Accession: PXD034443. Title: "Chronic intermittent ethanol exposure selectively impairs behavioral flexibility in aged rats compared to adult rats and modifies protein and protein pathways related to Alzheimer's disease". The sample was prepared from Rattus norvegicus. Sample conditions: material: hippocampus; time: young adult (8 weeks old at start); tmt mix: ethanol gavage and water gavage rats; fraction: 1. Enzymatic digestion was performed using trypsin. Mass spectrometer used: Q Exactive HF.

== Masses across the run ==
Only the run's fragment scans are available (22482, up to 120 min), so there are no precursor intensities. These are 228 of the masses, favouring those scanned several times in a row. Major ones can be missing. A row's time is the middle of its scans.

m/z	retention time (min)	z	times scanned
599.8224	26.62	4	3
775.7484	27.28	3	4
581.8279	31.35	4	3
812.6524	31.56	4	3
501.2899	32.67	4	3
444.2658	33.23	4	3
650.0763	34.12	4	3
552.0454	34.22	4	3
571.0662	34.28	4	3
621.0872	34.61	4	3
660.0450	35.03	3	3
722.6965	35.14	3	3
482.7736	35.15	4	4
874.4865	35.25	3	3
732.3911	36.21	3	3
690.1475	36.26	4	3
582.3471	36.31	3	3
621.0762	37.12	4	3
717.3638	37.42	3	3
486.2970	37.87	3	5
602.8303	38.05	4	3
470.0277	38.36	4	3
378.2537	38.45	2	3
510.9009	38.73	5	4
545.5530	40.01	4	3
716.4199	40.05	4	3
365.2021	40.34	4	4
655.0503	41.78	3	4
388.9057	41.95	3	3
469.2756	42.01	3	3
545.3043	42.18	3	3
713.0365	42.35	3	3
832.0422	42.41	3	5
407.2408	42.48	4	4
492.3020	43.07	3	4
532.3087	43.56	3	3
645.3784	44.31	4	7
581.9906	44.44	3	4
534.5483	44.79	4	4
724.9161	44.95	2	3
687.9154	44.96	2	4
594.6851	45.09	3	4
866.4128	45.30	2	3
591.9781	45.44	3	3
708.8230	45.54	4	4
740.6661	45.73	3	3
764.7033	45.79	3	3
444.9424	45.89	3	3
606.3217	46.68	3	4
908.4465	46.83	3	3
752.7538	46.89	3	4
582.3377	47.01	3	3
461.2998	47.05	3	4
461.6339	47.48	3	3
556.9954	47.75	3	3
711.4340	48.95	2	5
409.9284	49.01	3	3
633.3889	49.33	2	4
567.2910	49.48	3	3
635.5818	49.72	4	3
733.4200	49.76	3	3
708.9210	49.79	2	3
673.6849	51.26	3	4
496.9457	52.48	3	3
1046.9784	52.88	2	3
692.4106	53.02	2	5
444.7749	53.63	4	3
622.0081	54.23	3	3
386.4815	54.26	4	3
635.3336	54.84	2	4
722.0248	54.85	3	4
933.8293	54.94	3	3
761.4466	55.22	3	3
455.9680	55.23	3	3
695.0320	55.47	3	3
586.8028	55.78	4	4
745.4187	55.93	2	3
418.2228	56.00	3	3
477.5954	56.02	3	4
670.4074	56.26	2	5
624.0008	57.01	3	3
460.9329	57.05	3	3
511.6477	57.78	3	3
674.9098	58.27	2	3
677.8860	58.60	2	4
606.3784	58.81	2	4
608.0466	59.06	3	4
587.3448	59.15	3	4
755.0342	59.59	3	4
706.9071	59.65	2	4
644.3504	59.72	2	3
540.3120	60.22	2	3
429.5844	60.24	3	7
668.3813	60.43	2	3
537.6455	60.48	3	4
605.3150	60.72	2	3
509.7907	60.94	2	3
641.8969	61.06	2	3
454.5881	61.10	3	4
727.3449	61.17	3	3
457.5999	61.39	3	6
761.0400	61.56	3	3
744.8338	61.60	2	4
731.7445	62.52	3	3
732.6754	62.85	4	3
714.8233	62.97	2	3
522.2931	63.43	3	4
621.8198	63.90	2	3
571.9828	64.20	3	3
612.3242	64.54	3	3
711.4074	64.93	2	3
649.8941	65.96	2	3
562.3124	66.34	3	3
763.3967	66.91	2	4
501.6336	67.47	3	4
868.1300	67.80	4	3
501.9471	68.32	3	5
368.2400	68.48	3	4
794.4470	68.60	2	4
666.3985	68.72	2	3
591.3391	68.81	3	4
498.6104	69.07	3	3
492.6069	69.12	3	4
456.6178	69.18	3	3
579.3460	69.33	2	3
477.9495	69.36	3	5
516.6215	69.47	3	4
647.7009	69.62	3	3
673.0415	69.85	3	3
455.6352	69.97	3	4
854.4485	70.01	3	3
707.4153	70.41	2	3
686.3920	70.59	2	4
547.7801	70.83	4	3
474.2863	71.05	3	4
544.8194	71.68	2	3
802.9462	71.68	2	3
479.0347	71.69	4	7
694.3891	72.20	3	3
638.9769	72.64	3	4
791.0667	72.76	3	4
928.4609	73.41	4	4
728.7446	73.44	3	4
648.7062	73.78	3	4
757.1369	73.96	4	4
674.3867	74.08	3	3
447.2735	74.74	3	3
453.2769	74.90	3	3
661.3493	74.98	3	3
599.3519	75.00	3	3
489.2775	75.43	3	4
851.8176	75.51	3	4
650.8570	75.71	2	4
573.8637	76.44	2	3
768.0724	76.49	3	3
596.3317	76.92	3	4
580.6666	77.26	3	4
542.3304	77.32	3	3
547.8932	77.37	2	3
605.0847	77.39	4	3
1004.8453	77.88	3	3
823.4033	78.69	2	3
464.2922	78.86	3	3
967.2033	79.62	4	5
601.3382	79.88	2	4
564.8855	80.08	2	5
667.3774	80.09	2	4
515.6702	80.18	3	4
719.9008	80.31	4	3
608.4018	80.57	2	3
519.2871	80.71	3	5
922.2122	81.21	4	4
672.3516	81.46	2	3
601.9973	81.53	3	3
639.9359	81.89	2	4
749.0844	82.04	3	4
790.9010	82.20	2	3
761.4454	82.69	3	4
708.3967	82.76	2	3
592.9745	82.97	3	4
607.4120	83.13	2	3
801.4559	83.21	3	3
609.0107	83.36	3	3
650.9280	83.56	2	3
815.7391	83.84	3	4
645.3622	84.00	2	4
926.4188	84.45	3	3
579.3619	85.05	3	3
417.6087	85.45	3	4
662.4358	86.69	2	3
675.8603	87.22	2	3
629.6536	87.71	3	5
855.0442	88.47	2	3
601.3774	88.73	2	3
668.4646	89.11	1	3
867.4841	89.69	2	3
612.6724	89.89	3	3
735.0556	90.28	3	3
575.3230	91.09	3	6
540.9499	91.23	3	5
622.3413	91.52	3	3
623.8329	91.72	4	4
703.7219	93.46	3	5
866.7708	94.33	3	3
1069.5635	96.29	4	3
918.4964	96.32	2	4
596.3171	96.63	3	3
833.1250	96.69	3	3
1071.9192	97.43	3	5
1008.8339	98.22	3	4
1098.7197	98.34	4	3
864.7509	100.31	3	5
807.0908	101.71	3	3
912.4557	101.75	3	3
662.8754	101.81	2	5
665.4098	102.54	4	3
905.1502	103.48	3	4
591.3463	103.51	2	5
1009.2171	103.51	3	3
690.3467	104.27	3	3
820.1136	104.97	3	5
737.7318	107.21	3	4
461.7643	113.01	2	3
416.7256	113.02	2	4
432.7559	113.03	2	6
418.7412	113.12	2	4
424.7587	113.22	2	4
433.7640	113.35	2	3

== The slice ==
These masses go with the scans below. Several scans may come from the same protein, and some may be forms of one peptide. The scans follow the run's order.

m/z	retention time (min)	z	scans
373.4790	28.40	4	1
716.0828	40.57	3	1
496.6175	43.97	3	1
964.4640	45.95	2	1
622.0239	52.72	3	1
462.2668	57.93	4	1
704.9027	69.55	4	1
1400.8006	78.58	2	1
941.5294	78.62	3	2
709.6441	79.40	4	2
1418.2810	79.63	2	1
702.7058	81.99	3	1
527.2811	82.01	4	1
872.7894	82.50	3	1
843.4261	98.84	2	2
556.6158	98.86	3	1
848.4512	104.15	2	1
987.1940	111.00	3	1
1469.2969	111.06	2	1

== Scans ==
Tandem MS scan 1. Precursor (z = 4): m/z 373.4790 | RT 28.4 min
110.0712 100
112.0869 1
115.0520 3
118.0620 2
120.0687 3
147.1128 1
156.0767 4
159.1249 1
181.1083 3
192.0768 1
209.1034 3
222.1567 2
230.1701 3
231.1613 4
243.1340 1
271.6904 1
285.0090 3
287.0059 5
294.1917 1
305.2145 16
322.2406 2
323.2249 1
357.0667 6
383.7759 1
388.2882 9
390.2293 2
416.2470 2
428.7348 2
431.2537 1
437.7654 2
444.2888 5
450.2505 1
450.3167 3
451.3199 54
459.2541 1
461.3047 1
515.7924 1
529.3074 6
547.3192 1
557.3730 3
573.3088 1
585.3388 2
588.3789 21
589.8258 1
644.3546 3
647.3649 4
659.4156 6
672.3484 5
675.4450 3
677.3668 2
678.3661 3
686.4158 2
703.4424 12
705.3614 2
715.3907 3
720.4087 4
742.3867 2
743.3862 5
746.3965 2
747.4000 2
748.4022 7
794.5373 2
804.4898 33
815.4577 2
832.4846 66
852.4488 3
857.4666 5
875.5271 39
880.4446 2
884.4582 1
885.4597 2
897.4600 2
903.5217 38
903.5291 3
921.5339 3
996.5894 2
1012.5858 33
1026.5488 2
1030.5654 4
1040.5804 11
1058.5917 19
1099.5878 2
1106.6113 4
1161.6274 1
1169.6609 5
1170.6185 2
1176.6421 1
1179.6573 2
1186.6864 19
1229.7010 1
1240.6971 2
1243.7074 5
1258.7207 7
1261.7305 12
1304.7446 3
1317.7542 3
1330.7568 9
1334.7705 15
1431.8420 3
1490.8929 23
Annotated peaks: {"451.32": "y(1)+ +K[TMTpro]", "588.38": "y(2)+ +H", "659.42": "y(3)+ +A", "459.25": "y(5)++ +EE", "515.79": "y(6)++ +L", "231.16": "b(1)++ +[TMTpro]-R", "703.44": "b(3)+ +LE", "832.48": "b(4)+ +E", "903.52": "b(5)+ +A", "1040.58": "b(6)+ +H", "450.25": "y(5)-H2O++", "557.37": "b(2)-NH3+", "686.42": "b(3)-NH3+", "815.46": "b(4)-NH3+", "675.45": "a(3)+", "804.49": "a(4)+", "875.53": "a(5)+", "1012.59": "a(6)+", "1490.89": "parent+", "181.11": "internal AH-CO", "209.10": "internal AH", "243.13": "internal LE", "110.07": "immonium H", "112.09": "immonium R-NH3", "305.21": "tag ion"}
Leading candidate: [TMTpro]-RLEEAHK[TMTpro]
Posterior probability: 99%
Protein: Spectrin beta chain (Sptbn1, A6JQC5)

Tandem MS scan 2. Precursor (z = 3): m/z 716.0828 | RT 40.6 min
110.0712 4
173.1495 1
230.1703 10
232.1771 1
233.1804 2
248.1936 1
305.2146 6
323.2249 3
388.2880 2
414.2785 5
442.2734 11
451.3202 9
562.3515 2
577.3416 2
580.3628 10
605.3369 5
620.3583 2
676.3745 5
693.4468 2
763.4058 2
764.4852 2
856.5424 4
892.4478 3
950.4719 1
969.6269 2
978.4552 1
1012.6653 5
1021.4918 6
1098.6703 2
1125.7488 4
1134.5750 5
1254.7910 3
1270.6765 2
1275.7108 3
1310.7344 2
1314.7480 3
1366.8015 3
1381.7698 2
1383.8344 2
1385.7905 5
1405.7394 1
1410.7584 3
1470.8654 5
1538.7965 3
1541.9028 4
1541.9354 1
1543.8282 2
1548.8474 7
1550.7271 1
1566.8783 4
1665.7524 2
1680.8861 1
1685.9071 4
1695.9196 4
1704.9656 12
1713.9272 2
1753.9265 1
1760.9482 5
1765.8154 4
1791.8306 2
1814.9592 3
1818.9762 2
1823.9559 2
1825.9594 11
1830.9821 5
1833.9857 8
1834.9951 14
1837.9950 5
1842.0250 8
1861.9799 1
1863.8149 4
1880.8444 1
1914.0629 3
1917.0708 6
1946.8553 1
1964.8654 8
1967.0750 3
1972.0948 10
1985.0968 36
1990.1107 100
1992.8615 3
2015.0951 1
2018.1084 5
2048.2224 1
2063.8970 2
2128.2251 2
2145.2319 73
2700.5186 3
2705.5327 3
Annotated peaks: {"451.32": "y(1)+ +K[TMTpro]", "580.36": "y(2)+ +E", "1012.67": "y(3)+ +K[TMTpro]", "1125.75": "y(4)+ +I", "1254.79": "y(5)+ +E", "1383.83": "y(6)+ +E", "1470.87": "y(7)+ +S", "1541.90": "y(8)+ +A", "1704.97": "y(9)+ +Y", "442.27": "b(1)+ +[TMTpro]-H", "605.34": "b(2)+ +Y", "676.37": "b(3)+ +A", "763.41": "b(4)+ +S", "892.45": "b(5)+ +E", "1021.49": "b(6)+ +E", "1134.58": "b(7)+ +I", "1566.88": "b(8)+ +K[TMTpro]", "1695.92": "b(9)+ +E", "562.35": "y(2)-H2O+", "1366.80": "y(6)-NH3+", "414.28": "a(1)+", "577.34": "a(2)+", "110.07": "immonium H", "305.21": "tag ion"}
Leading candidate: [TMTpro]-HYASEEIK[TMTpro]EK[TMTpro]
Posterior probability: 99%
Protein: Spectrin beta chain (Sptbn1, A6JQC5)

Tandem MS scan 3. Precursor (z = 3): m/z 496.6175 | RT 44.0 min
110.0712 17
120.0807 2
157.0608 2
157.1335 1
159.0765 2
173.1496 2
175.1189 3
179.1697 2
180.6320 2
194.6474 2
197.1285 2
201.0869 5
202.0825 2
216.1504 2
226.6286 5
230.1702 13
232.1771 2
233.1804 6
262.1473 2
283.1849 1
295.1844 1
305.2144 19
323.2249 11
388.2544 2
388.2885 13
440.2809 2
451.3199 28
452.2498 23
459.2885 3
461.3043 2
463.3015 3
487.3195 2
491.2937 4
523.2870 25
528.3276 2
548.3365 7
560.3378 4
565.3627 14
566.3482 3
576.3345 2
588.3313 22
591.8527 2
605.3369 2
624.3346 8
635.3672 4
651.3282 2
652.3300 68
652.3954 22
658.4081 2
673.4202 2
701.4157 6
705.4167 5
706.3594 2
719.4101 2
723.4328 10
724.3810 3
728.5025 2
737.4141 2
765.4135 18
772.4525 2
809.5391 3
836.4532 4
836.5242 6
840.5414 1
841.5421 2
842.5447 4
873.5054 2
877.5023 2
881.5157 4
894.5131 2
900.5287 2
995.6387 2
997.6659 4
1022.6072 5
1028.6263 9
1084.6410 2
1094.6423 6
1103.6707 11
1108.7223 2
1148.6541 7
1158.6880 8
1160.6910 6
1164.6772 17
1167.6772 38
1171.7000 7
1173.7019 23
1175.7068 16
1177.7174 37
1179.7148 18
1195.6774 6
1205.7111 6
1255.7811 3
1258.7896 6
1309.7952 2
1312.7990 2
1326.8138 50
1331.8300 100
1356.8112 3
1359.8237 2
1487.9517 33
Annotated peaks: {"451.32": "y(1)+ +K[TMTpro]", "565.36": "y(2)+ +N", "283.18": "y(2)++", "652.40": "y(3)+ +S", "723.43": "y(4)+ +A", "836.52": "y(5)+ +L", "452.25": "b(1)+ +[TMTpro]-M[Oxidation]", "523.29": "b(2)+ +A", "652.33": "b(3)+ +E", "765.41": "b(4)+ +L", "836.45": "b(5)+ +A", "548.34": "y(2)-NH3+", "635.37": "y(3)-NH3+", "705.42": "y(4)-H2O+", "459.29": "b(2)-CH4SO+", "588.33": "b(3)-CH4SO+", "701.42": "b(4)-CH4SO+", "772.45": "b(5)-CH4SO+", "624.33": "a(3)+", "737.41": "a(4)+", "305.21": "tag ion"}
Leading candidate: [TMTpro]-M[Oxidation]AELASNK[TMTpro]
Posterior probability: 99%
Protein: Spectrin beta chain (Sptbn1, A6JQC5)

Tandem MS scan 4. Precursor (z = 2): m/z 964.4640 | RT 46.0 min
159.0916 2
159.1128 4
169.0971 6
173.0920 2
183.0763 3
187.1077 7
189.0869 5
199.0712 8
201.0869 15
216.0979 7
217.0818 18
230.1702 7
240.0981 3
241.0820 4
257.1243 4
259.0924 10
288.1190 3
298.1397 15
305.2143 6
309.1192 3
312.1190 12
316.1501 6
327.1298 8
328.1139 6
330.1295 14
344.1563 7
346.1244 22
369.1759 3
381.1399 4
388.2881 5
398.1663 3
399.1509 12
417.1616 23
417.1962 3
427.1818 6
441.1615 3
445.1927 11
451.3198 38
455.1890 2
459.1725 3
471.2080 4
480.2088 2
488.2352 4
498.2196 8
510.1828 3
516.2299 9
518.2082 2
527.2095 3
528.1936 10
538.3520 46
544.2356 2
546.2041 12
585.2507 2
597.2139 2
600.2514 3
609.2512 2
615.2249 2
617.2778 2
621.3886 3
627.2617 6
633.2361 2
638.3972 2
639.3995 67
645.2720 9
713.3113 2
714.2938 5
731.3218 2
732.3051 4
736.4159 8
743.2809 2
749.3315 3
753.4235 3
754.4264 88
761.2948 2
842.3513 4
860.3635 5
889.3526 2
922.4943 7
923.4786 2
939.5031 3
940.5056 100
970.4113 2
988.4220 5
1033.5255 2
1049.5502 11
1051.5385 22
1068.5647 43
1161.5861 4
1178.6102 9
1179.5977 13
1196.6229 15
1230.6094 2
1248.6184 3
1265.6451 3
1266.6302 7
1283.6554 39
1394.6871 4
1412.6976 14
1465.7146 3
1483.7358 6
Annotated peaks: {"451.32": "y(1)+ +K[TMTpro]", "538.35": "y(2)+ +S", "639.40": "y(3)+ +T", "754.43": "y(4)+ +D", "940.51": "y(5)+ +W", "1068.56": "y(6)+ +Q", "1196.62": "y(7)+ +Q", "1283.66": "y(8)+ +S", "1412.70": "y(9)+ +E", "1483.74": "y(10)+ +A", "187.11": "b(2)+ +VS", "316.15": "b(3)+ +E", "445.19": "b(4)+ +E", "516.23": "b(5)+ +A", "645.27": "b(6)+ +E", "732.31": "b(7)+ +S", "860.36": "b(8)+ +Q", "988.42": "b(9)+ +Q", "621.39": "y(3)-H2O+", "736.42": "y(4)-H2O+", "922.49": "y(5)-H2O+", "923.48": "y(5)-NH3+", "1051.54": "y(6)-NH3+", "1178.61": "y(7)-H2O+", "1179.60": "y(7)-NH3+", "1265.65": "y(8)-H2O+", "1266.63": "y(8)-NH3+", "1394.69": "y(9)-H2O+", "1465.71": "y(10)-H2O+", "169.10": "b(2)-H2O+", "298.14": "b(3)-H2O+", "427.18": "b(4)-H2O+", "498.22": "b(5)-H2O+", "627.26": "b(6)-H2O+", "714.29": "b(7)-H2O+", "842.35": "b(8)-H2O+", "970.41": "b(9)-H2O+", "159.11": "a(2)+", "417.20": "a(4)+", "488.24": "a(5)+", "617.28": "a(6)+", "173.09": "internal EA-CO", "183.08": "internal EA-H2O", "189.09": "internal TS", "199.07": "internal SE-H2O", "201.09": "internal EA", "216.10": "internal SQ", "217.08": "internal SE", "241.08": "internal EE-H2O", "257.12": "internal QQ", "259.09": "internal EE", "288.12": "internal AES", "312.12": "internal EEA-H2O", "328.11": "internal SEE-H2O", "330.13": "internal EEA", "344.16": "internal SQQ", "346.12": "internal SEE", "417.16": "internal SEEA", "459.17": "internal EEAE", "159.09": "immonium W", "305.21": "tag ion"}
Leading candidate: VSEEAESQQWDTSK[TMTpro]
Posterior probability: 99%
Protein: Spectrin beta chain (Sptbn1, A6JQC5)

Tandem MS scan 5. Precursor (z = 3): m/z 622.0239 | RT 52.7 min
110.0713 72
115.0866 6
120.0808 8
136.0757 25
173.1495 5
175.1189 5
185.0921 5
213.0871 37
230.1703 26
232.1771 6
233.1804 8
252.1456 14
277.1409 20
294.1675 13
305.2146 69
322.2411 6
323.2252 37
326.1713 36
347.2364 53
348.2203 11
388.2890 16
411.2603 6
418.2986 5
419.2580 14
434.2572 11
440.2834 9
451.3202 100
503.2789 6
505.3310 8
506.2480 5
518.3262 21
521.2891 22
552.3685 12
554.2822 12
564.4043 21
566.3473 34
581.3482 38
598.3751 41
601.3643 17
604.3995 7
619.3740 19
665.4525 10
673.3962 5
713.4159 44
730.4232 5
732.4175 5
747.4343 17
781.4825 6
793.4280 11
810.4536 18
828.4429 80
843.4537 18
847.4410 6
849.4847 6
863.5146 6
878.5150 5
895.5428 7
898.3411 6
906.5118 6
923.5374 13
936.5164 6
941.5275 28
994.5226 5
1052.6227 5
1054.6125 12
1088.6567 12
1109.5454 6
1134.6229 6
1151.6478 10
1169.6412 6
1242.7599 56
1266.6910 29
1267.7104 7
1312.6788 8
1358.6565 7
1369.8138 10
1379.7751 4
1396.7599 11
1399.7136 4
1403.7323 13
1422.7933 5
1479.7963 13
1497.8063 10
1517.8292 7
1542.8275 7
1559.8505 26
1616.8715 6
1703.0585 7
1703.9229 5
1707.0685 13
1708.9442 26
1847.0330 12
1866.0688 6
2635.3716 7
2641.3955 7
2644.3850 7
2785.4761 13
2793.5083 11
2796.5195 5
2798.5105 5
Annotated peaks: {"451.32": "y(1)+ +K[TMTpro]", "566.35": "y(2)+ +D", "713.42": "y(3)+ +F", "828.44": "y(4)+ +D", "941.53": "y(5)+ +I", "1054.61": "y(6)+ +L", "1169.64": "y(7)+ +D", "1266.69": "y(8)+ +P", "1422.79": "y(9)+ +R", "598.38": "b(2)+ +[TMTpro]-HR", "348.22": "b(3)++ +P", "810.45": "b(4)+ +D", "923.54": "b(5)+ +L", "1151.65": "b(7)+ +ID", "581.35": "b(2)-NH3+", "793.43": "b(4)-NH3+", "906.51": "b(5)-NH3+", "1134.62": "b(7)-NH3+", "895.54": "a(5)+", "326.17": "internal PDL", "554.28": "internal PDLID", "110.07": "immonium H", "120.08": "immonium F", "305.21": "tag ion"}
Leading candidate: [TMTpro]-HRPDLIDFDK[TMTpro]
Posterior probability: 99%
Protein: Spectrin beta chain (Sptbn1, A6JQC5)

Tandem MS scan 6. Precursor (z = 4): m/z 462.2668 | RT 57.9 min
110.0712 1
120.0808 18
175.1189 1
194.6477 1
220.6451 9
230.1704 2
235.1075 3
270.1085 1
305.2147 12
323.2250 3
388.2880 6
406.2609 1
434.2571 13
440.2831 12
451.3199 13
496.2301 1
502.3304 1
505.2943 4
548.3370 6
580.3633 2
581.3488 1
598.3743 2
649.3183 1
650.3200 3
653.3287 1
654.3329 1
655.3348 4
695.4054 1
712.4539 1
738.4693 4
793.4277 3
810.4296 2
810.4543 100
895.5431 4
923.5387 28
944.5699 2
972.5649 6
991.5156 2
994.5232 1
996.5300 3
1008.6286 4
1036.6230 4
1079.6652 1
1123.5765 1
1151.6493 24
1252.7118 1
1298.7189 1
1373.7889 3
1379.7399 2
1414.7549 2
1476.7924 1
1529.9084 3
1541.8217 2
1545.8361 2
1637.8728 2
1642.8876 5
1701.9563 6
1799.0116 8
Relative to scan 5, this peptide measures about 18.01 Da lighter. Shared peaks include scan 5's b(2)+, b(4)+, b(5)+, b(7)+ and y(1)+. Moved by the same mass: scan 5's y(2)+ to 548.34, y(3)+ to 695.41, y(4)+ to 810.43.
Annotated peaks: {"451.32": "y(1)+ +K[TMTpro]", "548.34": "y(2)+ +D[Dehydrated]", "695.41": "y(3)+ +F", "810.43": "y(4)+ +D", "598.37": "b(2)+ +[TMTpro]-HR", "810.45": "b(4)+ +PD", "923.54": "b(5)+ +L", "1036.62": "b(6)+ +I", "1151.65": "b(7)+ +D", "1298.72": "b(8)+ +F", "580.36": "b(2)-H2O+", "581.35": "b(2)-NH3+", "793.43": "b(4)-NH3+", "895.54": "a(5)+", "1008.63": "a(6)+", "110.07": "immonium H", "120.08": "immonium F", "305.21": "tag ion"}
Leading candidate: [TMTpro]-HRPDLIDFD[Dehydrated]K[TMTpro]
Posterior probability: 90%
Protein: Spectrin beta chain (Sptbn1, A6JQC5)

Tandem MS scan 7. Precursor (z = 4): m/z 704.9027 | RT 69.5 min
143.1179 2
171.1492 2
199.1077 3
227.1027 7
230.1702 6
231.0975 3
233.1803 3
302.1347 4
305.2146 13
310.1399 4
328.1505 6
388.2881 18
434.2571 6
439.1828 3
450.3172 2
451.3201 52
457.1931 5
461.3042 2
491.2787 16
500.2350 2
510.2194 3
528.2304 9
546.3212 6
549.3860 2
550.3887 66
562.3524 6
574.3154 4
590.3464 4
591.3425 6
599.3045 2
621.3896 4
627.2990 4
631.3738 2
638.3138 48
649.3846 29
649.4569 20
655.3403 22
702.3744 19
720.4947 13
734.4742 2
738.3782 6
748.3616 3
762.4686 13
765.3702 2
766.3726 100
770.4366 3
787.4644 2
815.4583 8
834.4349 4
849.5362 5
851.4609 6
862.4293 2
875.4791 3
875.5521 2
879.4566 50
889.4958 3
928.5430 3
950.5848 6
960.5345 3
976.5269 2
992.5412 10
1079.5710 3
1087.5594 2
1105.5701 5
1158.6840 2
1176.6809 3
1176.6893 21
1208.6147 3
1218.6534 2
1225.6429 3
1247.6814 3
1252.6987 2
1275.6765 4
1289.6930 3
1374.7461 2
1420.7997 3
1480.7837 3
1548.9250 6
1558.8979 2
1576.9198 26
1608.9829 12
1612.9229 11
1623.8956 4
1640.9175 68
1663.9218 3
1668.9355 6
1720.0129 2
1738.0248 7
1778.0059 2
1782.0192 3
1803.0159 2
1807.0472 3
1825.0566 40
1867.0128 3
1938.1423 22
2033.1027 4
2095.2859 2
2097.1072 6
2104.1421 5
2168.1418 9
Annotated peaks: {"451.32": "y(1)+ +K[TMTpro]", "550.39": "y(2)+ +V", "649.46": "y(3)+ +V", "720.49": "y(4)+ +A", "849.54": "y(5)+ +E", "950.58": "y(6)+ +T", "1176.68": "y(8)+ +PE", "1608.98": "y(9)+ +K[TMTpro]", "1738.02": "y(10)+ +E", "1825.06": "y(11)+ +S", "1938.14": "y(12)+ +I", "434.26": "b(1)+ +[TMTpro]-E", "491.28": "b(2)+ +G", "638.31": "b(3)+ +M[Oxidation]", "766.37": "b(4)+ +Q", "879.46": "b(5)+ +L", "992.54": "b(6)+ +I", "1079.57": "b(7)+ +S", "1208.61": "b(8)+ +E", "1640.92": "b(9)+ +K[TMTpro]", "1867.01": "b(11)+ +PE", "2097.11": "b(13)+ +TE", "2168.14": "b(14)+ +A", "1720.01": "y(10)-H2O+", "1807.05": "y(11)-H2O+", "574.32": "b(3)-CH4SO+", "702.37": "b(4)-CH4SO+", "748.36": "b(4)-H2O+", "815.46": "b(5)-CH4SO+", "862.43": "b(5)-NH3+", "928.54": "b(6)-CH4SO+", "1576.92": "b(9)-CH4SO+", "1623.90": "b(9)-NH3+", "1803.02": "b(11)-CH4SO+", "2033.10": "b(13)-CH4SO+", "2104.14": "b(14)-CH4SO+", "738.38": "a(4)+", "851.46": "a(5)+", "1612.92": "a(9)+", "199.11": "internal PE-CO", "227.10": "internal PE", "231.10": "internal ET", "302.13": "internal TEA", "310.14": "internal PET-H2O", "328.15": "internal PET", "457.19": "internal PETE", "528.23": "internal PETEA", "562.35": "internal EK[TMTpro]", "627.30": "internal PETEAV", "631.37": "internal SEK[TMTpro]-H2O", "649.38": "internal SEK[TMTpro]", "762.47": "internal ISEK[TMTpro]", "305.21": "tag ion"}
Leading candidate: [TMTpro]-EGM[Oxidation]QLISEK[TMTpro]PETEAVVK[TMTpro]
Posterior probability: 99%
Protein: Spectrin beta chain (Sptbn1, A6JQC5)

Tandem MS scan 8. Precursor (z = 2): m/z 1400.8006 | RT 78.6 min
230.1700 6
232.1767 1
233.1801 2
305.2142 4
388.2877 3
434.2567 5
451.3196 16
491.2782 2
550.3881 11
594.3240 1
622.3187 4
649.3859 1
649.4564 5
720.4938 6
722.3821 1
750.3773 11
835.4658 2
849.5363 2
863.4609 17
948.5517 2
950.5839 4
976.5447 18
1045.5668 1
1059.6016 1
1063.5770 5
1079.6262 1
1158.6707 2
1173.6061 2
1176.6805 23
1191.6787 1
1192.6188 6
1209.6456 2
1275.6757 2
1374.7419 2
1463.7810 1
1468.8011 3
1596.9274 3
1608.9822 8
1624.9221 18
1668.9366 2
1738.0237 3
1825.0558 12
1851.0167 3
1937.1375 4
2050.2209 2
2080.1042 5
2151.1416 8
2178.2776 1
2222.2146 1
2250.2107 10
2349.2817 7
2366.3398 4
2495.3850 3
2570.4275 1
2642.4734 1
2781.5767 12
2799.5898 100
Compared with scan 7, this peptide measures about 16.00 Da lighter. The peaks in common include scan 7's y(3)+, y(4)+, y(5)+, y(6)+, y(8)+, y(9)+, y(10)+ and y(11)+. Moved by the same mass: that scan's b(3)+ to 622.32, b(4)+ to 750.38, b(5)+ to 863.46, b(6)+ to 976.54, b(7)+ to 1063.58.
Annotated peaks: {"451.32": "y(1)+ +K[TMTpro]", "550.39": "y(2)+ +V", "649.46": "y(3)+ +V", "720.49": "y(4)+ +A", "849.54": "y(5)+ +E", "950.58": "y(6)+ +T", "1079.63": "y(7)+ +E", "1176.68": "y(8)+ +P", "1608.98": "y(9)+ +K[TMTpro]", "1738.02": "y(10)+ +E", "1825.06": "y(11)+ +S", "434.26": "b(1)+ +[TMTpro]-E", "491.28": "b(2)+ +G", "622.32": "b(3)+ +M", "750.38": "b(4)+ +Q", "863.46": "b(5)+ +L", "976.54": "b(6)+ +I", "1063.58": "b(7)+ +S", "1192.62": "b(8)+ +E", "1624.92": "b(9)+ +K[TMTpro]", "1851.02": "b(11)+ +PE", "1158.67": "y(8)-H2O+", "1045.57": "b(7)-H2O+", "594.32": "a(3)+", "722.38": "a(4)+", "835.47": "a(5)+", "948.55": "a(6)+", "1596.93": "a(9)+", "649.39": "internal SEK[TMTpro]", "305.21": "tag ion"}
Leading candidate: [TMTpro]-EGMQLISEK[TMTpro]PETEAVVK[TMTpro]
Posterior probability: 99%
Protein: Spectrin beta chain (Sptbn1, A6JQC5)

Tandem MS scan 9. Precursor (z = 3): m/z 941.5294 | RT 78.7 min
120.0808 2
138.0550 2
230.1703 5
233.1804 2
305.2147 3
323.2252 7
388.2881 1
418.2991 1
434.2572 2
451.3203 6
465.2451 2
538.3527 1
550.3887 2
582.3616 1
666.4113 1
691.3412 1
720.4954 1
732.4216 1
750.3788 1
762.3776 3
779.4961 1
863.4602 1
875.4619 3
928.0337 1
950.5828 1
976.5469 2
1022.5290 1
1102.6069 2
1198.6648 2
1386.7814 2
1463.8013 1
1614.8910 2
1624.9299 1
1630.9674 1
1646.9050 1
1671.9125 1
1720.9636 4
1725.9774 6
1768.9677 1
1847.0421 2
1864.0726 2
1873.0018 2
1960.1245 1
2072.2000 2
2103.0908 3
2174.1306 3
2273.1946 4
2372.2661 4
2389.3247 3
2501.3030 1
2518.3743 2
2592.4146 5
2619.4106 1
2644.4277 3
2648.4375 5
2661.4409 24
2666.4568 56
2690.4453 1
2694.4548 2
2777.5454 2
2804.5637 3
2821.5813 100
Annotated peaks: {"451.32": "y(1)+ +K[TMTpro]", "550.39": "y(2)+ +V", "720.50": "y(4)+ +AV", "950.58": "y(6)+ +TE", "1198.66": "y(8)+ +PE[Cation:Na]", "1630.97": "y(9)+ +K[TMTpro]", "1847.04": "y(11)+ +SE", "1960.12": "y(12)+ +I", "2389.32": "y(16)+", "434.26": "b(1)+ +[TMTpro]-E", "750.38": "b(4)+ +GMQ", "863.46": "b(5)+ +L", "976.55": "b(6)+ +I", "1624.93": "b(9)+ +SEK[TMTpro]", "1873.00": "b(11)+ +PE[Cation:Na]", "2103.09": "b(13)+ +TE", "2174.13": "b(14)+ +A", "2273.19": "b(15)+ +V", "2372.27": "b(16)+ +V", "305.21": "tag ion"}
Leading candidate: [TMTpro]-EGMQLISEK[TMTpro]PETEAVVK[TMTpro] plus a sodium ion in place of a proton (+21.982 Da), site not determined
Posterior probability: 40%
Could also be: something unlisted, probability 60%
Protein: Spectrin beta chain (Sptbn1, A6JQC5), if the peptide is right

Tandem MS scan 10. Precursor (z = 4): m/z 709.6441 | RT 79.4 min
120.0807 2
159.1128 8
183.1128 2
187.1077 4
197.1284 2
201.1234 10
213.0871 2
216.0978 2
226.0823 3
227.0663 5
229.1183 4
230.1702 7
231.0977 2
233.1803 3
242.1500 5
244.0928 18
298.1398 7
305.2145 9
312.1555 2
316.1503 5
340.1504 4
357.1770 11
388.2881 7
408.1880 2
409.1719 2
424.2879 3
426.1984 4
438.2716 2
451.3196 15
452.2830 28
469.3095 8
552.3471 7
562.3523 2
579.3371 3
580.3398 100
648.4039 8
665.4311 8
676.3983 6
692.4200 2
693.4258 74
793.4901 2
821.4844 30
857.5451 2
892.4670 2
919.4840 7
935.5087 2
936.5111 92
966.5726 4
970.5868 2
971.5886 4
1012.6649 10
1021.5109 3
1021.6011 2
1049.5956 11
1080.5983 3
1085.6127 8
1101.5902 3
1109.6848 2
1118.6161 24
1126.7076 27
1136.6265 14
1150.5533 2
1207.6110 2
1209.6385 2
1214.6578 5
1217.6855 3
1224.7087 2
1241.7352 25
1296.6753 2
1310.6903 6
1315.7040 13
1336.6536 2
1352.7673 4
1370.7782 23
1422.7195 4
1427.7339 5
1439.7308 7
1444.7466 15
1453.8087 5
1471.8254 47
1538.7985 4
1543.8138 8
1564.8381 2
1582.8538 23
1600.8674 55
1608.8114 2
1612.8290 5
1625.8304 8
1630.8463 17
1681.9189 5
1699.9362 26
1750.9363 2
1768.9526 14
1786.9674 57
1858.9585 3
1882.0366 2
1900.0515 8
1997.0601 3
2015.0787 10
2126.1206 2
Annotated peaks: {"451.32": "y(1)+ +K[TMTpro]", "1012.66": "y(3)+ +K[TMTpro]E", "1126.71": "y(4)+ +N", "1241.74": "y(5)+ +D", "1370.78": "y(6)+ +E", "1471.83": "y(7)+ +T", "1600.87": "y(8)+ +E", "1699.94": "y(9)+ +V", "1786.97": "y(10)+ +S", "1900.05": "y(11)+ +I", "2015.08": "y(12)+ +D", "452.28": "b(1)+ +[TMTpro]-F", "580.34": "b(2)+ +Q", "693.43": "b(3)+ +I", "821.48": "b(4)+ +Q", "936.51": "b(5)+ +D", "1049.60": "b(6)+ +I", "1136.63": "b(7)+ +S", "562.35": "y(2)-H2O+", "1109.68": "y(4)-NH3+", "1224.71": "y(5)-NH3+", "1352.77": "y(6)-H2O+", "1453.81": "y(7)-H2O+", "1582.85": "y(8)-H2O+", "1681.92": "y(9)-H2O+", "1768.95": "y(10)-H2O+", "1882.04": "y(11)-H2O+", "1997.06": "y(12)-H2O+", "2126.12": "y(13)-NH3+", "676.40": "b(3)-NH3+", "919.48": "b(5)-NH3+", "1118.62": "b(7)-H2O+", "1217.69": "b(8)-H2O+", "424.29": "a(1)+", "552.35": "a(2)+", "665.43": "a(3)+", "793.49": "a(4)+", "1021.60": "a(6)+", "159.11": "internal SV-CO", "183.11": "internal IS-H2O", "187.11": "internal SV", "201.12": "internal IS", "213.09": "internal ET-H2O", "216.10": "internal QD-CO", "229.12": "internal DI", "231.10": "internal ET", "242.15": "internal QI", "244.09": "internal QD", "298.14": "internal DIS-H2O", "316.15": "internal DIS", "357.18": "internal IQD", "120.08": "immonium F", "305.21": "tag ion"}
Leading candidate: [TMTpro]-FQIQDISVETEDNK[TMTpro]EK[TMTpro]
Posterior probability: 99%
Protein: Spectrin beta chain (Sptbn1, A6JQC5)

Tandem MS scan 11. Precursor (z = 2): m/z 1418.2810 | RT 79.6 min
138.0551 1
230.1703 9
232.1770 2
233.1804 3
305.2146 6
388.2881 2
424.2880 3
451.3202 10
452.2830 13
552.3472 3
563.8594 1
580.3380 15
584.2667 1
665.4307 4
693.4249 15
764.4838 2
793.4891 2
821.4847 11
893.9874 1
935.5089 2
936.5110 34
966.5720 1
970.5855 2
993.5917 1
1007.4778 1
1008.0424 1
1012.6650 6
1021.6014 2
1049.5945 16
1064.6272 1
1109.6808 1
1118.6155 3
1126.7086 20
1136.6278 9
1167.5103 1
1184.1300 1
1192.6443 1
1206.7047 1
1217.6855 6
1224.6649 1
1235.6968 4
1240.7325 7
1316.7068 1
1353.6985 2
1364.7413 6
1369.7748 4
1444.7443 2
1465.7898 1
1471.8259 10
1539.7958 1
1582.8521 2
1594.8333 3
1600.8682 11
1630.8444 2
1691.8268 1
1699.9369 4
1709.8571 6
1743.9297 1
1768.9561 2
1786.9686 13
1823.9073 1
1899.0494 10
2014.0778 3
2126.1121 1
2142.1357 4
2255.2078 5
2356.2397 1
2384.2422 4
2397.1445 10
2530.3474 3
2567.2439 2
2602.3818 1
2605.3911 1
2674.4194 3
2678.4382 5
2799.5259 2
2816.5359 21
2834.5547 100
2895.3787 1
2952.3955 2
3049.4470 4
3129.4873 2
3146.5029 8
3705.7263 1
Same neutral mass as scan 10, at another charge and at about the same time. Recurring here: that scan's b(7)+, y(1)+, y(3)+, y(4)+, y(7)+, y(8)+, y(9)+ and y(10)+.
Annotated peaks: {"451.32": "y(1)+ +K[TMTpro]", "1012.67": "y(3)+ +K[TMTpro]E", "1126.71": "y(4)+ +N", "1471.83": "y(7)+ +TED", "1600.87": "y(8)+ +E", "1699.94": "y(9)+ +V", "1786.97": "y(10)+ +S", "893.99": "y(10)++", "1008.04": "y(12)++ +DI", "1192.64": "y(15)++ +QIQ", "452.28": "b(1)+ +[TMTpro]-F", "580.34": "b(2)+ +Q", "693.42": "b(3)+ +I", "821.48": "b(4)+ +Q", "936.51": "b(5)+ +D", "1049.59": "b(6)+ +I", "1136.63": "b(7)+ +S", "1235.70": "b(8)+ +V", "1364.74": "b(9)+ +E", "1465.79": "b(10)+ +T", "1594.83": "b(11)+ +E", "1709.86": "b(12)+ +D", "1823.91": "b(13)+ +N", "1109.68": "y(4)-NH3+", "1582.85": "y(8)-H2O+", "1768.96": "y(10)-H2O+", "2126.11": "y(13)-NH3+", "1118.62": "b(7)-H2O+", "1217.69": "b(8)-H2O+", "1184.13": "b(15)-H2O++", "424.29": "a(1)+", "552.35": "a(2)+", "665.43": "a(3)+", "793.49": "a(4)+", "1021.60": "a(6)+", "305.21": "tag ion"}
Leading candidate: [TMTpro]-FQIQDISVETEDNK[TMTpro]EK[TMTpro]
Posterior probability: 99%
Protein: Spectrin beta chain (Sptbn1, A6JQC5)

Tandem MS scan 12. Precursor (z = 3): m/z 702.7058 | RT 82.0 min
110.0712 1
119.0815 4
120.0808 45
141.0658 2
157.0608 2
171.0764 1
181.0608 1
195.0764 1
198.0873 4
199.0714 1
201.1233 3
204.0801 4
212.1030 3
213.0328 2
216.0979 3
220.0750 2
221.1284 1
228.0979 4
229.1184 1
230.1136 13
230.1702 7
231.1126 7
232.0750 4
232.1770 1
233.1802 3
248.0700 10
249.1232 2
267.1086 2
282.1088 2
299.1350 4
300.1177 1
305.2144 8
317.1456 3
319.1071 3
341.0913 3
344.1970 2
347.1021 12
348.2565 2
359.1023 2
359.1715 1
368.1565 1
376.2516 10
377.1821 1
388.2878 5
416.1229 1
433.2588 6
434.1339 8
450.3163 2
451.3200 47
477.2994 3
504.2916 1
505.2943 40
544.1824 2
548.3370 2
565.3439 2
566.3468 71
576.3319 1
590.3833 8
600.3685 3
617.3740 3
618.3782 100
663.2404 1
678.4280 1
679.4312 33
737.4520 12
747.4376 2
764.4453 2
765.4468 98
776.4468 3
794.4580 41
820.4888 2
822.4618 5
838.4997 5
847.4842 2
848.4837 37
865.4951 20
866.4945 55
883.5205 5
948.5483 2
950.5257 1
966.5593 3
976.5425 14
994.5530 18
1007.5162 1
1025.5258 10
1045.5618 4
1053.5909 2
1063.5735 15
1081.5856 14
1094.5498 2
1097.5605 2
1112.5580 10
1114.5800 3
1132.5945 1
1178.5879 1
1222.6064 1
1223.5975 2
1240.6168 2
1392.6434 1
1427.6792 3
Annotated peaks: {"451.32": "y(1)+ +K[TMTpro]", "566.35": "y(2)+ +D", "679.43": "y(3)+ +L", "794.46": "y(4)+ +D", "865.50": "y(5)+ +A", "1025.53": "y(6)+ +C[Carbamidomethyl]", "1112.56": "y(7)+ +S", "1240.62": "y(8)+ +Q", "376.25": "b(1)+ +[TMTpro]-A", "505.29": "b(2)+ +E", "618.38": "b(3)+ +L", "765.45": "b(4)+ +F", "866.49": "b(5)+ +T", "994.55": "b(6)+ +Q", "1081.59": "b(7)+ +S", "1427.68": "b(10)+ +C[Carbamidomethyl]AD", "548.34": "y(2)-H2O+", "776.45": "y(4)-H2O+", "847.48": "y(5)-H2O+", "1007.52": "y(6)-H2O+", "1094.55": "y(7)-H2O+", "1222.61": "y(8)-H2O+", "600.37": "b(3)-H2O+", "747.44": "b(4)-H2O+", "848.48": "b(5)-H2O+", "976.54": "b(6)-H2O+", "1063.57": "b(7)-H2O+", "1223.60": "b(8)-H2O+", "348.26": "a(1)+", "477.30": "a(2)+", "590.38": "a(3)+", "737.45": "a(4)+", "838.50": "a(5)+", "966.56": "a(6)+", "1053.59": "a(7)+", "198.09": "internal QS-H2O", "201.12": "internal DL-CO", "204.08": "internal C[Carbamidomethyl]A-CO", "212.10": "internal TQ-H2O", "216.10": "internal QS", "220.08": "internal SC[Carbamidomethyl]-CO", "221.13": "internal FT-CO", "229.12": "internal DL", "230.11": "internal TQ", "231.11": "internal FT-H2O", "232.08": "internal C[Carbamidomethyl]A", "248.07": "internal SC[Carbamidomethyl]", "249.12": "internal FT", "299.14": "internal TQS-H2O", "317.15": "internal TQS", "319.11": "internal SC[Carbamidomethyl]A", "347.10": "internal C[Carbamidomethyl]AD", "359.17": "internal FTQ-H2O", "377.18": "internal FTQ", "434.13": "internal SC[Carbamidomethyl]AD", "120.08": "immonium F", "305.21": "tag ion"}
Leading candidate: [TMTpro]-AELFTQSC[Carbamidomethyl]ADLDK[TMTpro]
Posterior probability: 99%
Protein: Spectrin beta chain (Sptbn1, A6JQC5)

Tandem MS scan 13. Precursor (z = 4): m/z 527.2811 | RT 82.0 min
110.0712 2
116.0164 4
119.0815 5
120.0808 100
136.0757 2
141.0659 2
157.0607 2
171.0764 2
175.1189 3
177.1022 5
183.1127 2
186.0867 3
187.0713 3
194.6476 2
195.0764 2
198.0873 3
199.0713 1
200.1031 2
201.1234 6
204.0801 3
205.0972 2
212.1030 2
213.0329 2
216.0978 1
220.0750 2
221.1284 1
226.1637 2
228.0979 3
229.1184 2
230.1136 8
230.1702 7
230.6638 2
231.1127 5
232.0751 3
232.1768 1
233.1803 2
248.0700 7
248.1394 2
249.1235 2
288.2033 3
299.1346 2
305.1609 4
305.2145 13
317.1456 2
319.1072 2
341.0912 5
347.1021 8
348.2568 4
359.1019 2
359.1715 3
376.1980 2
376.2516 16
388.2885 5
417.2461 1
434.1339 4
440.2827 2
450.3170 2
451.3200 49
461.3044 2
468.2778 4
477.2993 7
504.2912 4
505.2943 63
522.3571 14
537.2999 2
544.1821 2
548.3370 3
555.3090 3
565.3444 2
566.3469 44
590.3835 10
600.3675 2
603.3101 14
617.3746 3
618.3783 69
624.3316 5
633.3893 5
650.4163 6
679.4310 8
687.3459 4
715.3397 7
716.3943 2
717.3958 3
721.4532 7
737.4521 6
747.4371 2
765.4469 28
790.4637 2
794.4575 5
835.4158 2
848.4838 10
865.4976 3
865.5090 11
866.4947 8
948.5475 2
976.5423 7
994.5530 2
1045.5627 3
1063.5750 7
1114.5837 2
The same neutral mass as scan 12, in a different charge state and at about the same time. The peaks in common include scan 12's b(4)+, b(5)+, b(6)+, y(1)+, y(2)+, y(3)+, y(4)+ and y(5)+.
Annotated peaks: {"451.32": "y(1)+ +K[TMTpro]", "226.16": "y(1)++", "566.35": "y(2)+ +D", "679.43": "y(3)+ +L", "794.46": "y(4)+ +D", "865.50": "y(5)+ +A", "376.25": "b(1)+ +[TMTpro]-A", "505.29": "b(2)+ +E", "618.38": "b(3)+ +L", "765.45": "b(4)+ +F", "866.49": "b(5)+ +T", "994.55": "b(6)+ +Q", "548.34": "y(2)-H2O+", "600.37": "b(3)-H2O+", "747.44": "b(4)-H2O+", "848.48": "b(5)-H2O+", "976.54": "b(6)-H2O+", "1063.58": "b(7)-H2O+", "348.26": "a(1)+", "477.30": "a(2)+", "590.38": "a(3)+", "737.45": "a(4)+", "187.07": "internal AD", "198.09": "internal QS-H2O", "201.12": "internal DL-CO", "204.08": "internal C[Carbamidomethyl]A-CO", "212.10": "internal TQ-H2O", "216.10": "internal QS", "220.08": "internal SC[Carbamidomethyl]-CO", "221.13": "internal FT-CO", "229.12": "internal DL", "230.11": "internal TQ", "231.11": "internal FT-H2O", "232.08": "internal C[Carbamidomethyl]A", "248.07": "internal SC[Carbamidomethyl]", "249.12": "internal FT", "299.13": "internal TQS-H2O", "317.15": "internal TQS", "319.11": "internal SC[Carbamidomethyl]A", "347.10": "internal C[Carbamidomethyl]AD", "434.13": "internal SC[Carbamidomethyl]AD", "120.08": "immonium F", "305.21": "tag ion"}
Leading candidate: [TMTpro]-AELFTQSC[Carbamidomethyl]ADLDK[TMTpro]
Posterior probability: 99%
Protein: Spectrin beta chain (Sptbn1, A6JQC5)

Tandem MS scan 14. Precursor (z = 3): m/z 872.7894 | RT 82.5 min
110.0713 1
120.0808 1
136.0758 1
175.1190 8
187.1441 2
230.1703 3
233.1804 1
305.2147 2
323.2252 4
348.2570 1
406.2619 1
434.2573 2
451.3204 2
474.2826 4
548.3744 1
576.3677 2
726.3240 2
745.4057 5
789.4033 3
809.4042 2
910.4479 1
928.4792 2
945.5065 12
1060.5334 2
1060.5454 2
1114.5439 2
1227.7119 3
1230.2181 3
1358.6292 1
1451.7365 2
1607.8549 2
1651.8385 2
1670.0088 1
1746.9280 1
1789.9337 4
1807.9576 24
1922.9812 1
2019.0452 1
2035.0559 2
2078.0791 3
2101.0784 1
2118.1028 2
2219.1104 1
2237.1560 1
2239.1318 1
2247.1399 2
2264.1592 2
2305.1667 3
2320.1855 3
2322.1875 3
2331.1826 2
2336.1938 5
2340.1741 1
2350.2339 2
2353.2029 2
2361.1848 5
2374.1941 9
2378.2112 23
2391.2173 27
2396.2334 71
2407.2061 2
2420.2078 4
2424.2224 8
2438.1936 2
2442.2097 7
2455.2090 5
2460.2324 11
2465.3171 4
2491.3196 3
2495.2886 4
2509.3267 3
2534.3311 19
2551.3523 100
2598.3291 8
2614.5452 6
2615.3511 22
Annotated peaks: {"175.12": "y(1)+ +R", "474.28": "y(3)+ +WL", "789.40": "y(5)+ +WE", "945.51": "y(6)+ +R", "1060.53": "y(7)+ +D", "1807.96": "y(10)+ +K[TMTpro]WE", "1922.98": "y(11)+ +D", "434.26": "b(1)+ +[TMTpro]-E", "809.40": "b(4)+ +M[Oxidation]ID", "928.48": "y(6)-NH3+", "1358.63": "y(9)-NH3+", "1789.93": "y(10)-H2O+", "2019.05": "y(12)-NH3+", "745.41": "b(4)-CH4SO+", "1607.85": "b(8)-CH4SO+", "2424.22": "b(13)-H2O+", "406.26": "a(1)+", "305.21": "tag ion"}
Leading candidate: [TMTpro]-EM[Oxidation]IDK[TMTpro]WEDRWEWLR
Posterior probability: 99%
Protein: Spectrin beta chain (Sptbn1, A6JQC5)

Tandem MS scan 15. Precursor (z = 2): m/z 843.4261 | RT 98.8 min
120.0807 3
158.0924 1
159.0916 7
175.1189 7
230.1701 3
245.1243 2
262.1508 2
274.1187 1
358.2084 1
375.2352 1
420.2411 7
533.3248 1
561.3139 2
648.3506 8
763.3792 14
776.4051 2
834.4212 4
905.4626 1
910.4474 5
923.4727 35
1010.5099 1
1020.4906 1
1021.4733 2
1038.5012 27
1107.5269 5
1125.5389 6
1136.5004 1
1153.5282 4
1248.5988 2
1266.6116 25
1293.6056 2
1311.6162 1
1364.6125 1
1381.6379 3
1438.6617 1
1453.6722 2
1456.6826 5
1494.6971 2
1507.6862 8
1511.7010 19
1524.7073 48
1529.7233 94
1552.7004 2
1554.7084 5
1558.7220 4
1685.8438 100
Annotated peaks: {"175.12": "y(1)+ +R", "262.15": "y(2)+ +S", "375.24": "y(3)+ +L", "561.31": "y(4)+ +W", "776.41": "y(6)+ +QS", "923.47": "y(7)+ +F", "1153.53": "y(9)+ +DD", "1266.61": "y(10)+ +L", "420.24": "b(1)+ +[TMTpro]-D", "533.32": "b(2)+ +L", "648.35": "b(3)+ +D", "763.38": "b(4)+ +D", "910.45": "b(5)+ +F", "1038.50": "b(6)+ +Q", "1125.54": "b(7)+ +S", "1311.62": "b(8)+ +W", "158.09": "y(1)-NH3+", "245.12": "y(2)-NH3+", "358.21": "y(3)-NH3+", "905.46": "y(7)-H2O+", "1136.50": "y(9)-NH3+", "1248.60": "y(10)-H2O+", "1020.49": "b(6)-H2O+", "1021.47": "b(6)-NH3+", "1107.53": "b(7)-H2O+", "1293.61": "b(8)-H2O+", "1494.70": "b(10)-NH3+", "1010.51": "a(6)+", "834.42": "parent-H2O++", "1685.84": "parent+", "120.08": "immonium F", "159.09": "immonium W"}
Leading candidate: [TMTpro]-DLDDFQSWLSR
Posterior probability: 99%
Protein: Spectrin beta chain (Sptbn1, A6JQC5)

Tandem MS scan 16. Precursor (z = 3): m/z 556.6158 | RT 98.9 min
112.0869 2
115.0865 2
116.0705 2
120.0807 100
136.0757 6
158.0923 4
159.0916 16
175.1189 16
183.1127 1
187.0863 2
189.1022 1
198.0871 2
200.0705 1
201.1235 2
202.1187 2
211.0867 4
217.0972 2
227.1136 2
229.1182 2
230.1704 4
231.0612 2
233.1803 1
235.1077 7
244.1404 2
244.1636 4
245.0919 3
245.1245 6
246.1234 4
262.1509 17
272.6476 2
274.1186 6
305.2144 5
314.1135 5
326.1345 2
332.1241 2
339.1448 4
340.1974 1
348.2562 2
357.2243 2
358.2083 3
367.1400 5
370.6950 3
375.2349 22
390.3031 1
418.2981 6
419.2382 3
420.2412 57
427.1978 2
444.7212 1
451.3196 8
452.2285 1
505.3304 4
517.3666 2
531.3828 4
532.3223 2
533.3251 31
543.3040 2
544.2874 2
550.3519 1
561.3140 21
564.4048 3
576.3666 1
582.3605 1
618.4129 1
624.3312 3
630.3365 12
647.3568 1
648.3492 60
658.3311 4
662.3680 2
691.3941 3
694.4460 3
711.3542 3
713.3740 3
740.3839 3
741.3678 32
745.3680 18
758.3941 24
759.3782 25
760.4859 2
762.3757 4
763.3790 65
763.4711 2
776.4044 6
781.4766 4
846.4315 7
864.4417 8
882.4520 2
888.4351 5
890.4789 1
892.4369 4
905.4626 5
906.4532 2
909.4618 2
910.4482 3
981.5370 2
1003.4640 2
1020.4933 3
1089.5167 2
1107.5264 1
Relative to scan 15, this peptide measures about 18.01 Da lighter. The peaks in common include that scan's b(2)+, b(3)+, b(4)+, b(5)+, y(1)+, y(2)+, y(3)+ and y(4)+. Shifted by that mass: scan 15's b(7)+ to 1107.53, y(6)+ to 758.39, y(7)+ to 905.46.
Annotated peaks: {"175.12": "y(1)+ +R", "262.15": "y(2)+ +S", "375.23": "y(3)+ +L", "561.31": "y(4)+ +W", "630.34": "y(5)+ +S[Dehydrated]", "758.39": "y(6)+ +Q", "905.46": "y(7)+ +F", "1020.49": "y(8)+ +D", "420.24": "b(1)+ +[TMTpro]-D", "533.33": "b(2)+ +L", "648.35": "b(3)+ +D", "763.38": "b(4)+ +D", "910.45": "b(5)+ +F", "1107.53": "b(7)+ +QS[Dehydrated]", "158.09": "y(1)-NH3+", "244.14": "y(2)-H2O+", "245.12": "y(2)-NH3+", "357.22": "y(3)-H2O+", "358.21": "y(3)-NH3+", "543.30": "y(4)-H2O+", "544.29": "y(4)-NH3+", "272.65": "y(4)-NH3++", "740.38": "y(6)-H2O+", "741.37": "y(6)-NH3+", "370.70": "y(6)-H2O++", "888.44": "y(7)-NH3+", "444.72": "y(7)-NH3++", "1003.46": "y(8)-NH3+", "745.37": "b(4)-H2O+", "892.44": "b(5)-H2O+", "1089.52": "b(7)-H2O+", "505.33": "a(2)+", "882.45": "a(5)+", "183.11": "internal LS-H2O", "198.09": "internal QS[Dehydrated]", "201.12": "internal LS", "229.12": "internal LD", "231.06": "internal DD", "112.09": "immonium R-NH3", "120.08": "immonium F", "159.09": "immonium W", "305.21": "tag ion"}
Leading candidate: [TMTpro]-DLDDFQS[Dehydrated]WLSR
Posterior probability: 90%
Protein: Spectrin beta chain (Sptbn1, A6JQC5)

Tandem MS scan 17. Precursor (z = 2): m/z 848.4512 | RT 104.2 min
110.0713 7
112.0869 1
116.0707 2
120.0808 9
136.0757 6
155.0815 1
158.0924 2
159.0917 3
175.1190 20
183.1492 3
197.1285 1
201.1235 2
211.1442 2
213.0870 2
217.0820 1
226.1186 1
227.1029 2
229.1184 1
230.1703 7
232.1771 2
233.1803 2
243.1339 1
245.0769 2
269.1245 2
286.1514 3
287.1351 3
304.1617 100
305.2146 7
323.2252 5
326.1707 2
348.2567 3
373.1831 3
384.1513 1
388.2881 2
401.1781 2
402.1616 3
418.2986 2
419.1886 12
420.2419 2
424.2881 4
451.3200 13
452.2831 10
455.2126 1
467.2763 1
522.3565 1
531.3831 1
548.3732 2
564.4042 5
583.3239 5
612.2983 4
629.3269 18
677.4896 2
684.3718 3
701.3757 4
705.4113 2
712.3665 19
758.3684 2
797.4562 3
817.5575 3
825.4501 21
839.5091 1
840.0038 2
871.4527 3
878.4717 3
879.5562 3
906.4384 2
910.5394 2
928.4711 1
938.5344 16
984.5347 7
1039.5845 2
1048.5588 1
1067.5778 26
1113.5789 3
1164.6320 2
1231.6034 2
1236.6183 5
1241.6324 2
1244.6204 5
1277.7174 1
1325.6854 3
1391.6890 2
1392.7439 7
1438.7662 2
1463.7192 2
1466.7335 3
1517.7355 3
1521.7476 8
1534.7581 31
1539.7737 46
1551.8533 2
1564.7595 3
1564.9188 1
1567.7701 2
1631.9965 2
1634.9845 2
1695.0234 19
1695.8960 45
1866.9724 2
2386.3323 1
Annotated peaks: {"175.12": "y(1)+ +R", "304.16": "y(2)+ +E", "419.19": "y(3)+ +N[Deamidated]", "629.33": "y(5)+ +PL", "758.37": "y(6)+ +E", "871.45": "y(7)+ +L", "984.53": "y(8)+ +L", "1113.58": "y(9)+ +E", "1244.62": "y(10)+ +M", "452.28": "b(1)+ +[TMTpro]-F", "583.32": "b(2)+ +M", "712.37": "b(3)+ +E", "825.45": "b(4)+ +L", "938.53": "b(5)+ +L", "1067.58": "b(6)+ +E", "1164.63": "b(7)+ +P", "1277.72": "b(8)+ +L", "1392.74": "b(9)+ +N[Deamidated]", "158.09": "y(1)-NH3+", "286.15": "y(2)-H2O+", "287.14": "y(2)-NH3+", "401.18": "y(3)-H2O+", "402.16": "y(3)-NH3+", "612.30": "y(5)-NH3+", "424.29": "a(1)+", "684.37": "a(3)+", "797.46": "a(4)+", "910.54": "a(5)+", "1039.58": "a(6)+", "1695.90": "parent+", "183.15": "internal PL-CO", "201.12": "internal LN[Deamidated]-CO", "211.14": "internal PL", "217.08": "internal N[Deamidated]E-CO", "227.10": "internal EP", "229.12": "internal LN[Deamidated]", "243.13": "internal EL", "245.08": "internal N[Deamidated]E", "326.17": "internal PLN[Deamidated]", "455.21": "internal EPLN[Deamidated]", "112.09": "immonium R-NH3", "120.08": "immonium F", "305.21": "tag ion"}
Leading candidate: [TMTpro]-FMELLEPLN[Deamidated]ER
Posterior probability: 99%
Protein: Spectrin beta chain (Sptbn1, A6JQC5)

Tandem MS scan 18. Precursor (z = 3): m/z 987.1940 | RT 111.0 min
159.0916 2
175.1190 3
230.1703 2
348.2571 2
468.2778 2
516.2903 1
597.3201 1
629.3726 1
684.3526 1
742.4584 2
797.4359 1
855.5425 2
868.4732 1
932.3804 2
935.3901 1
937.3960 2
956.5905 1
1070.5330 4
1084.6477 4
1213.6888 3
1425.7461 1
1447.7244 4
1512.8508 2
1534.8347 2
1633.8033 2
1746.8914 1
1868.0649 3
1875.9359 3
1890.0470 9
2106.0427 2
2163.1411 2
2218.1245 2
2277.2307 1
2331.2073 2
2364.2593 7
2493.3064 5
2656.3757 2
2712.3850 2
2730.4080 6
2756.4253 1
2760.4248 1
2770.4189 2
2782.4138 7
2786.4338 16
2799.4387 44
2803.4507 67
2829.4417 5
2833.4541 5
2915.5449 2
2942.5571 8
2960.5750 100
Annotated peaks: {"175.12": "y(1)+ +R", "516.29": "y(4)+ +LNN", "629.37": "y(5)+ +I", "742.46": "y(6)+ +I", "855.54": "y(7)+ +I", "956.59": "y(8)+ +T", "1084.65": "y(9)+ +Q", "1213.69": "y(10)+ +E", "1512.85": "y(12)+ +WI", "1890.05": "y(15)+ +LLE[Cation:Na]", "2163.14": "y(18)+ +ASD", "468.28": "b(1)+ +[TMTpro]-Y", "597.32": "b(2)+ +E", "684.35": "b(3)+ +S", "797.44": "b(4)+ +L", "868.47": "b(5)+ +A", "1070.53": "b(7)+ +SD", "1447.72": "b(10)+ +LLE[Cation:Na]", "1633.80": "b(11)+ +W", "1746.89": "b(12)+ +I", "1875.94": "b(13)+ +E", "2218.12": "b(16)+ +QTI", "2331.21": "b(17)+ +I", "159.09": "immonium W"}
Leading candidate: [TMTpro]-YESLASDLLEWIEQTIIILNNR with a sodium ion in place of a proton (+21.982 Da) (unlocalised)
Posterior probability: 90%
Protein: Spectrin beta chain (Sptbn1, A6JQC5)

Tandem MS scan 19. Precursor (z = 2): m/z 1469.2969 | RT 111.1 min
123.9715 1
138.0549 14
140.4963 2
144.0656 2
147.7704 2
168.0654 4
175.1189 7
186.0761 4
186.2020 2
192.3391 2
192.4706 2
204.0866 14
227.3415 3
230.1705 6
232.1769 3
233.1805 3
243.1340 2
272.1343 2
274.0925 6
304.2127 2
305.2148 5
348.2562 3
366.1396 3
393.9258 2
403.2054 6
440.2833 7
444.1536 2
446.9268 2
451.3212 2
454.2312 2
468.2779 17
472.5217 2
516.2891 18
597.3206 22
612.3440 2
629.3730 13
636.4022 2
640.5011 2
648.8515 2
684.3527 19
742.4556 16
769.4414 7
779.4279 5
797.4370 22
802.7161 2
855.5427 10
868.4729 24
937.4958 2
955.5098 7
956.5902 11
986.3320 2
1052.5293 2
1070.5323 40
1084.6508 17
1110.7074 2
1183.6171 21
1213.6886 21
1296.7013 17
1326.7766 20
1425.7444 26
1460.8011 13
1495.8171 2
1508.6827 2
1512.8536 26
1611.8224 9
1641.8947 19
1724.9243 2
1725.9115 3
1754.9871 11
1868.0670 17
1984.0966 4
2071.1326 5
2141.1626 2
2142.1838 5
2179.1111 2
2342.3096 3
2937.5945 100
Against scan 18, this peptide measures about 21.98 Da lighter. Recurring here: that scan's y(4)+, y(5)+, y(6)+, y(7)+, y(8)+, y(9)+, y(10)+ and y(12)+. Moved by the same mass: scan 18's b(10)+ to 1425.74, b(11)+ to 1611.82, y(15)+ to 1868.07, y(18)+ to 2141.16.
Annotated peaks: {"175.12": "y(1)+ +R", "403.21": "y(3)+ +NN", "516.29": "y(4)+ +L", "629.37": "y(5)+ +I", "742.46": "y(6)+ +I", "855.54": "y(7)+ +I", "956.59": "y(8)+ +T", "1084.65": "y(9)+ +Q", "1213.69": "y(10)+ +E", "1326.78": "y(11)+ +I", "1512.85": "y(12)+ +W", "1641.89": "y(13)+ +E", "1754.99": "y(14)+ +L", "1868.07": "y(15)+ +L", "2141.16": "y(18)+ +ASD", "468.28": "b(1)+ +[TMTpro]-Y", "597.32": "b(2)+ +E", "684.35": "b(3)+ +S", "797.44": "b(4)+ +L", "868.47": "b(5)+ +A", "955.51": "b(6)+ +S", "1070.53": "b(7)+ +D", "1183.62": "b(8)+ +L", "1296.70": "b(9)+ +L", "1425.74": "b(10)+ +E", "1611.82": "b(11)+ +W", "272.13": "y(2)-NH3+", "612.34": "y(5)-NH3+", "1495.82": "y(12)-NH3+", "779.43": "b(4)-H2O+", "937.50": "b(6)-H2O+", "1052.53": "b(7)-H2O+", "2179.11": "b(16)-NH3+", "440.28": "a(1)+", "769.44": "a(4)+", "2937.59": "parent+", "243.13": "internal LE", "305.21": "tag ion", "2142.18": "y(18)+ 13C"}
Leading candidate: [TMTpro]-YESLASDLLEWIEQTIIILNNR
Posterior probability: 99%
Protein: Spectrin beta chain (Sptbn1, A6JQC5)

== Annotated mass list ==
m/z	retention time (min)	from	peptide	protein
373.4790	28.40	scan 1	[TMTpro]-RLEEAHK[TMTpro]	Sptbn1
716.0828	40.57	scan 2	[TMTpro]-HYASEEIK[TMTpro]EK[TMTpro]	Sptbn1
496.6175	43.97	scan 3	[TMTpro]-M[Oxidation]AELASNK[TMTpro]	Sptbn1
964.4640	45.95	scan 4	VSEEAESQQWDTSK[TMTpro]	Sptbn1
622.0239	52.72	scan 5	[TMTpro]-HRPDLIDFDK[TMTpro]	Sptbn1
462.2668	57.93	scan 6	[TMTpro]-HRPDLIDFD[Dehydrated]K[TMTpro]	Sptbn1
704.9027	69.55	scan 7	[TMTpro]-EGM[Oxidation]QLISEK[TMTpro]PETEAVVK[TMTpro]	Sptbn1
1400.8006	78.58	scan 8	[TMTpro]-EGMQLISEK[TMTpro]PETEAVVK[TMTpro]	Sptbn1
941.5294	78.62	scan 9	[TMTpro]-EGMQLISEK[TMTpro]PETEAVVK[TMTpro] plus a sodium ion in place of a proton (+21.982 Da), site not determined (only a guess)	Sptbn1, if the peptide is right
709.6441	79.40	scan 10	[TMTpro]-FQIQDISVETEDNK[TMTpro]EK[TMTpro]	Sptbn1
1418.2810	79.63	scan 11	[TMTpro]-FQIQDISVETEDNK[TMTpro]EK[TMTpro]	Sptbn1
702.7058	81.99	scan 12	[TMTpro]-AELFTQSC[Carbamidomethyl]ADLDK[TMTpro]	Sptbn1
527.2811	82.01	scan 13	[TMTpro]-AELFTQSC[Carbamidomethyl]ADLDK[TMTpro]	Sptbn1
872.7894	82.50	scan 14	[TMTpro]-EM[Oxidation]IDK[TMTpro]WEDRWEWLR	Sptbn1
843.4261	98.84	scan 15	[TMTpro]-DLDDFQSWLSR	Sptbn1
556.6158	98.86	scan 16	[TMTpro]-DLDDFQS[Dehydrated]WLSR	Sptbn1
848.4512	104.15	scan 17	[TMTpro]-FMELLEPLN[Deamidated]ER	Sptbn1
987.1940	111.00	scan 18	[TMTpro]-YESLASDLLEWIEQTIIILNNR with a sodium ion in place of a proton (+21.982 Da); the site is not settled	Sptbn1
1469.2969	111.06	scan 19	[TMTpro]-YESLASDLLEWIEQTIIILNNR	Sptbn1

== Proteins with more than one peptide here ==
- Scans 1, 2, 3, 4, 5, 6, 7, 8, 10, 11, 12, 13, 14, 15, 16, 17, 18 and 19: 12 peptides of Spectrin beta chain (Sptbn1, A6JQC5). These scans cover residues 157-172, 215-224, 307-328, 1070-1080, 1320-1327, 1336-1352, 1382-1394, 1467-1477, 1587-1593, 1982-1991, 2001-2014 and 2109-2122 of its 2363 residues. Scan 9 may belong here too.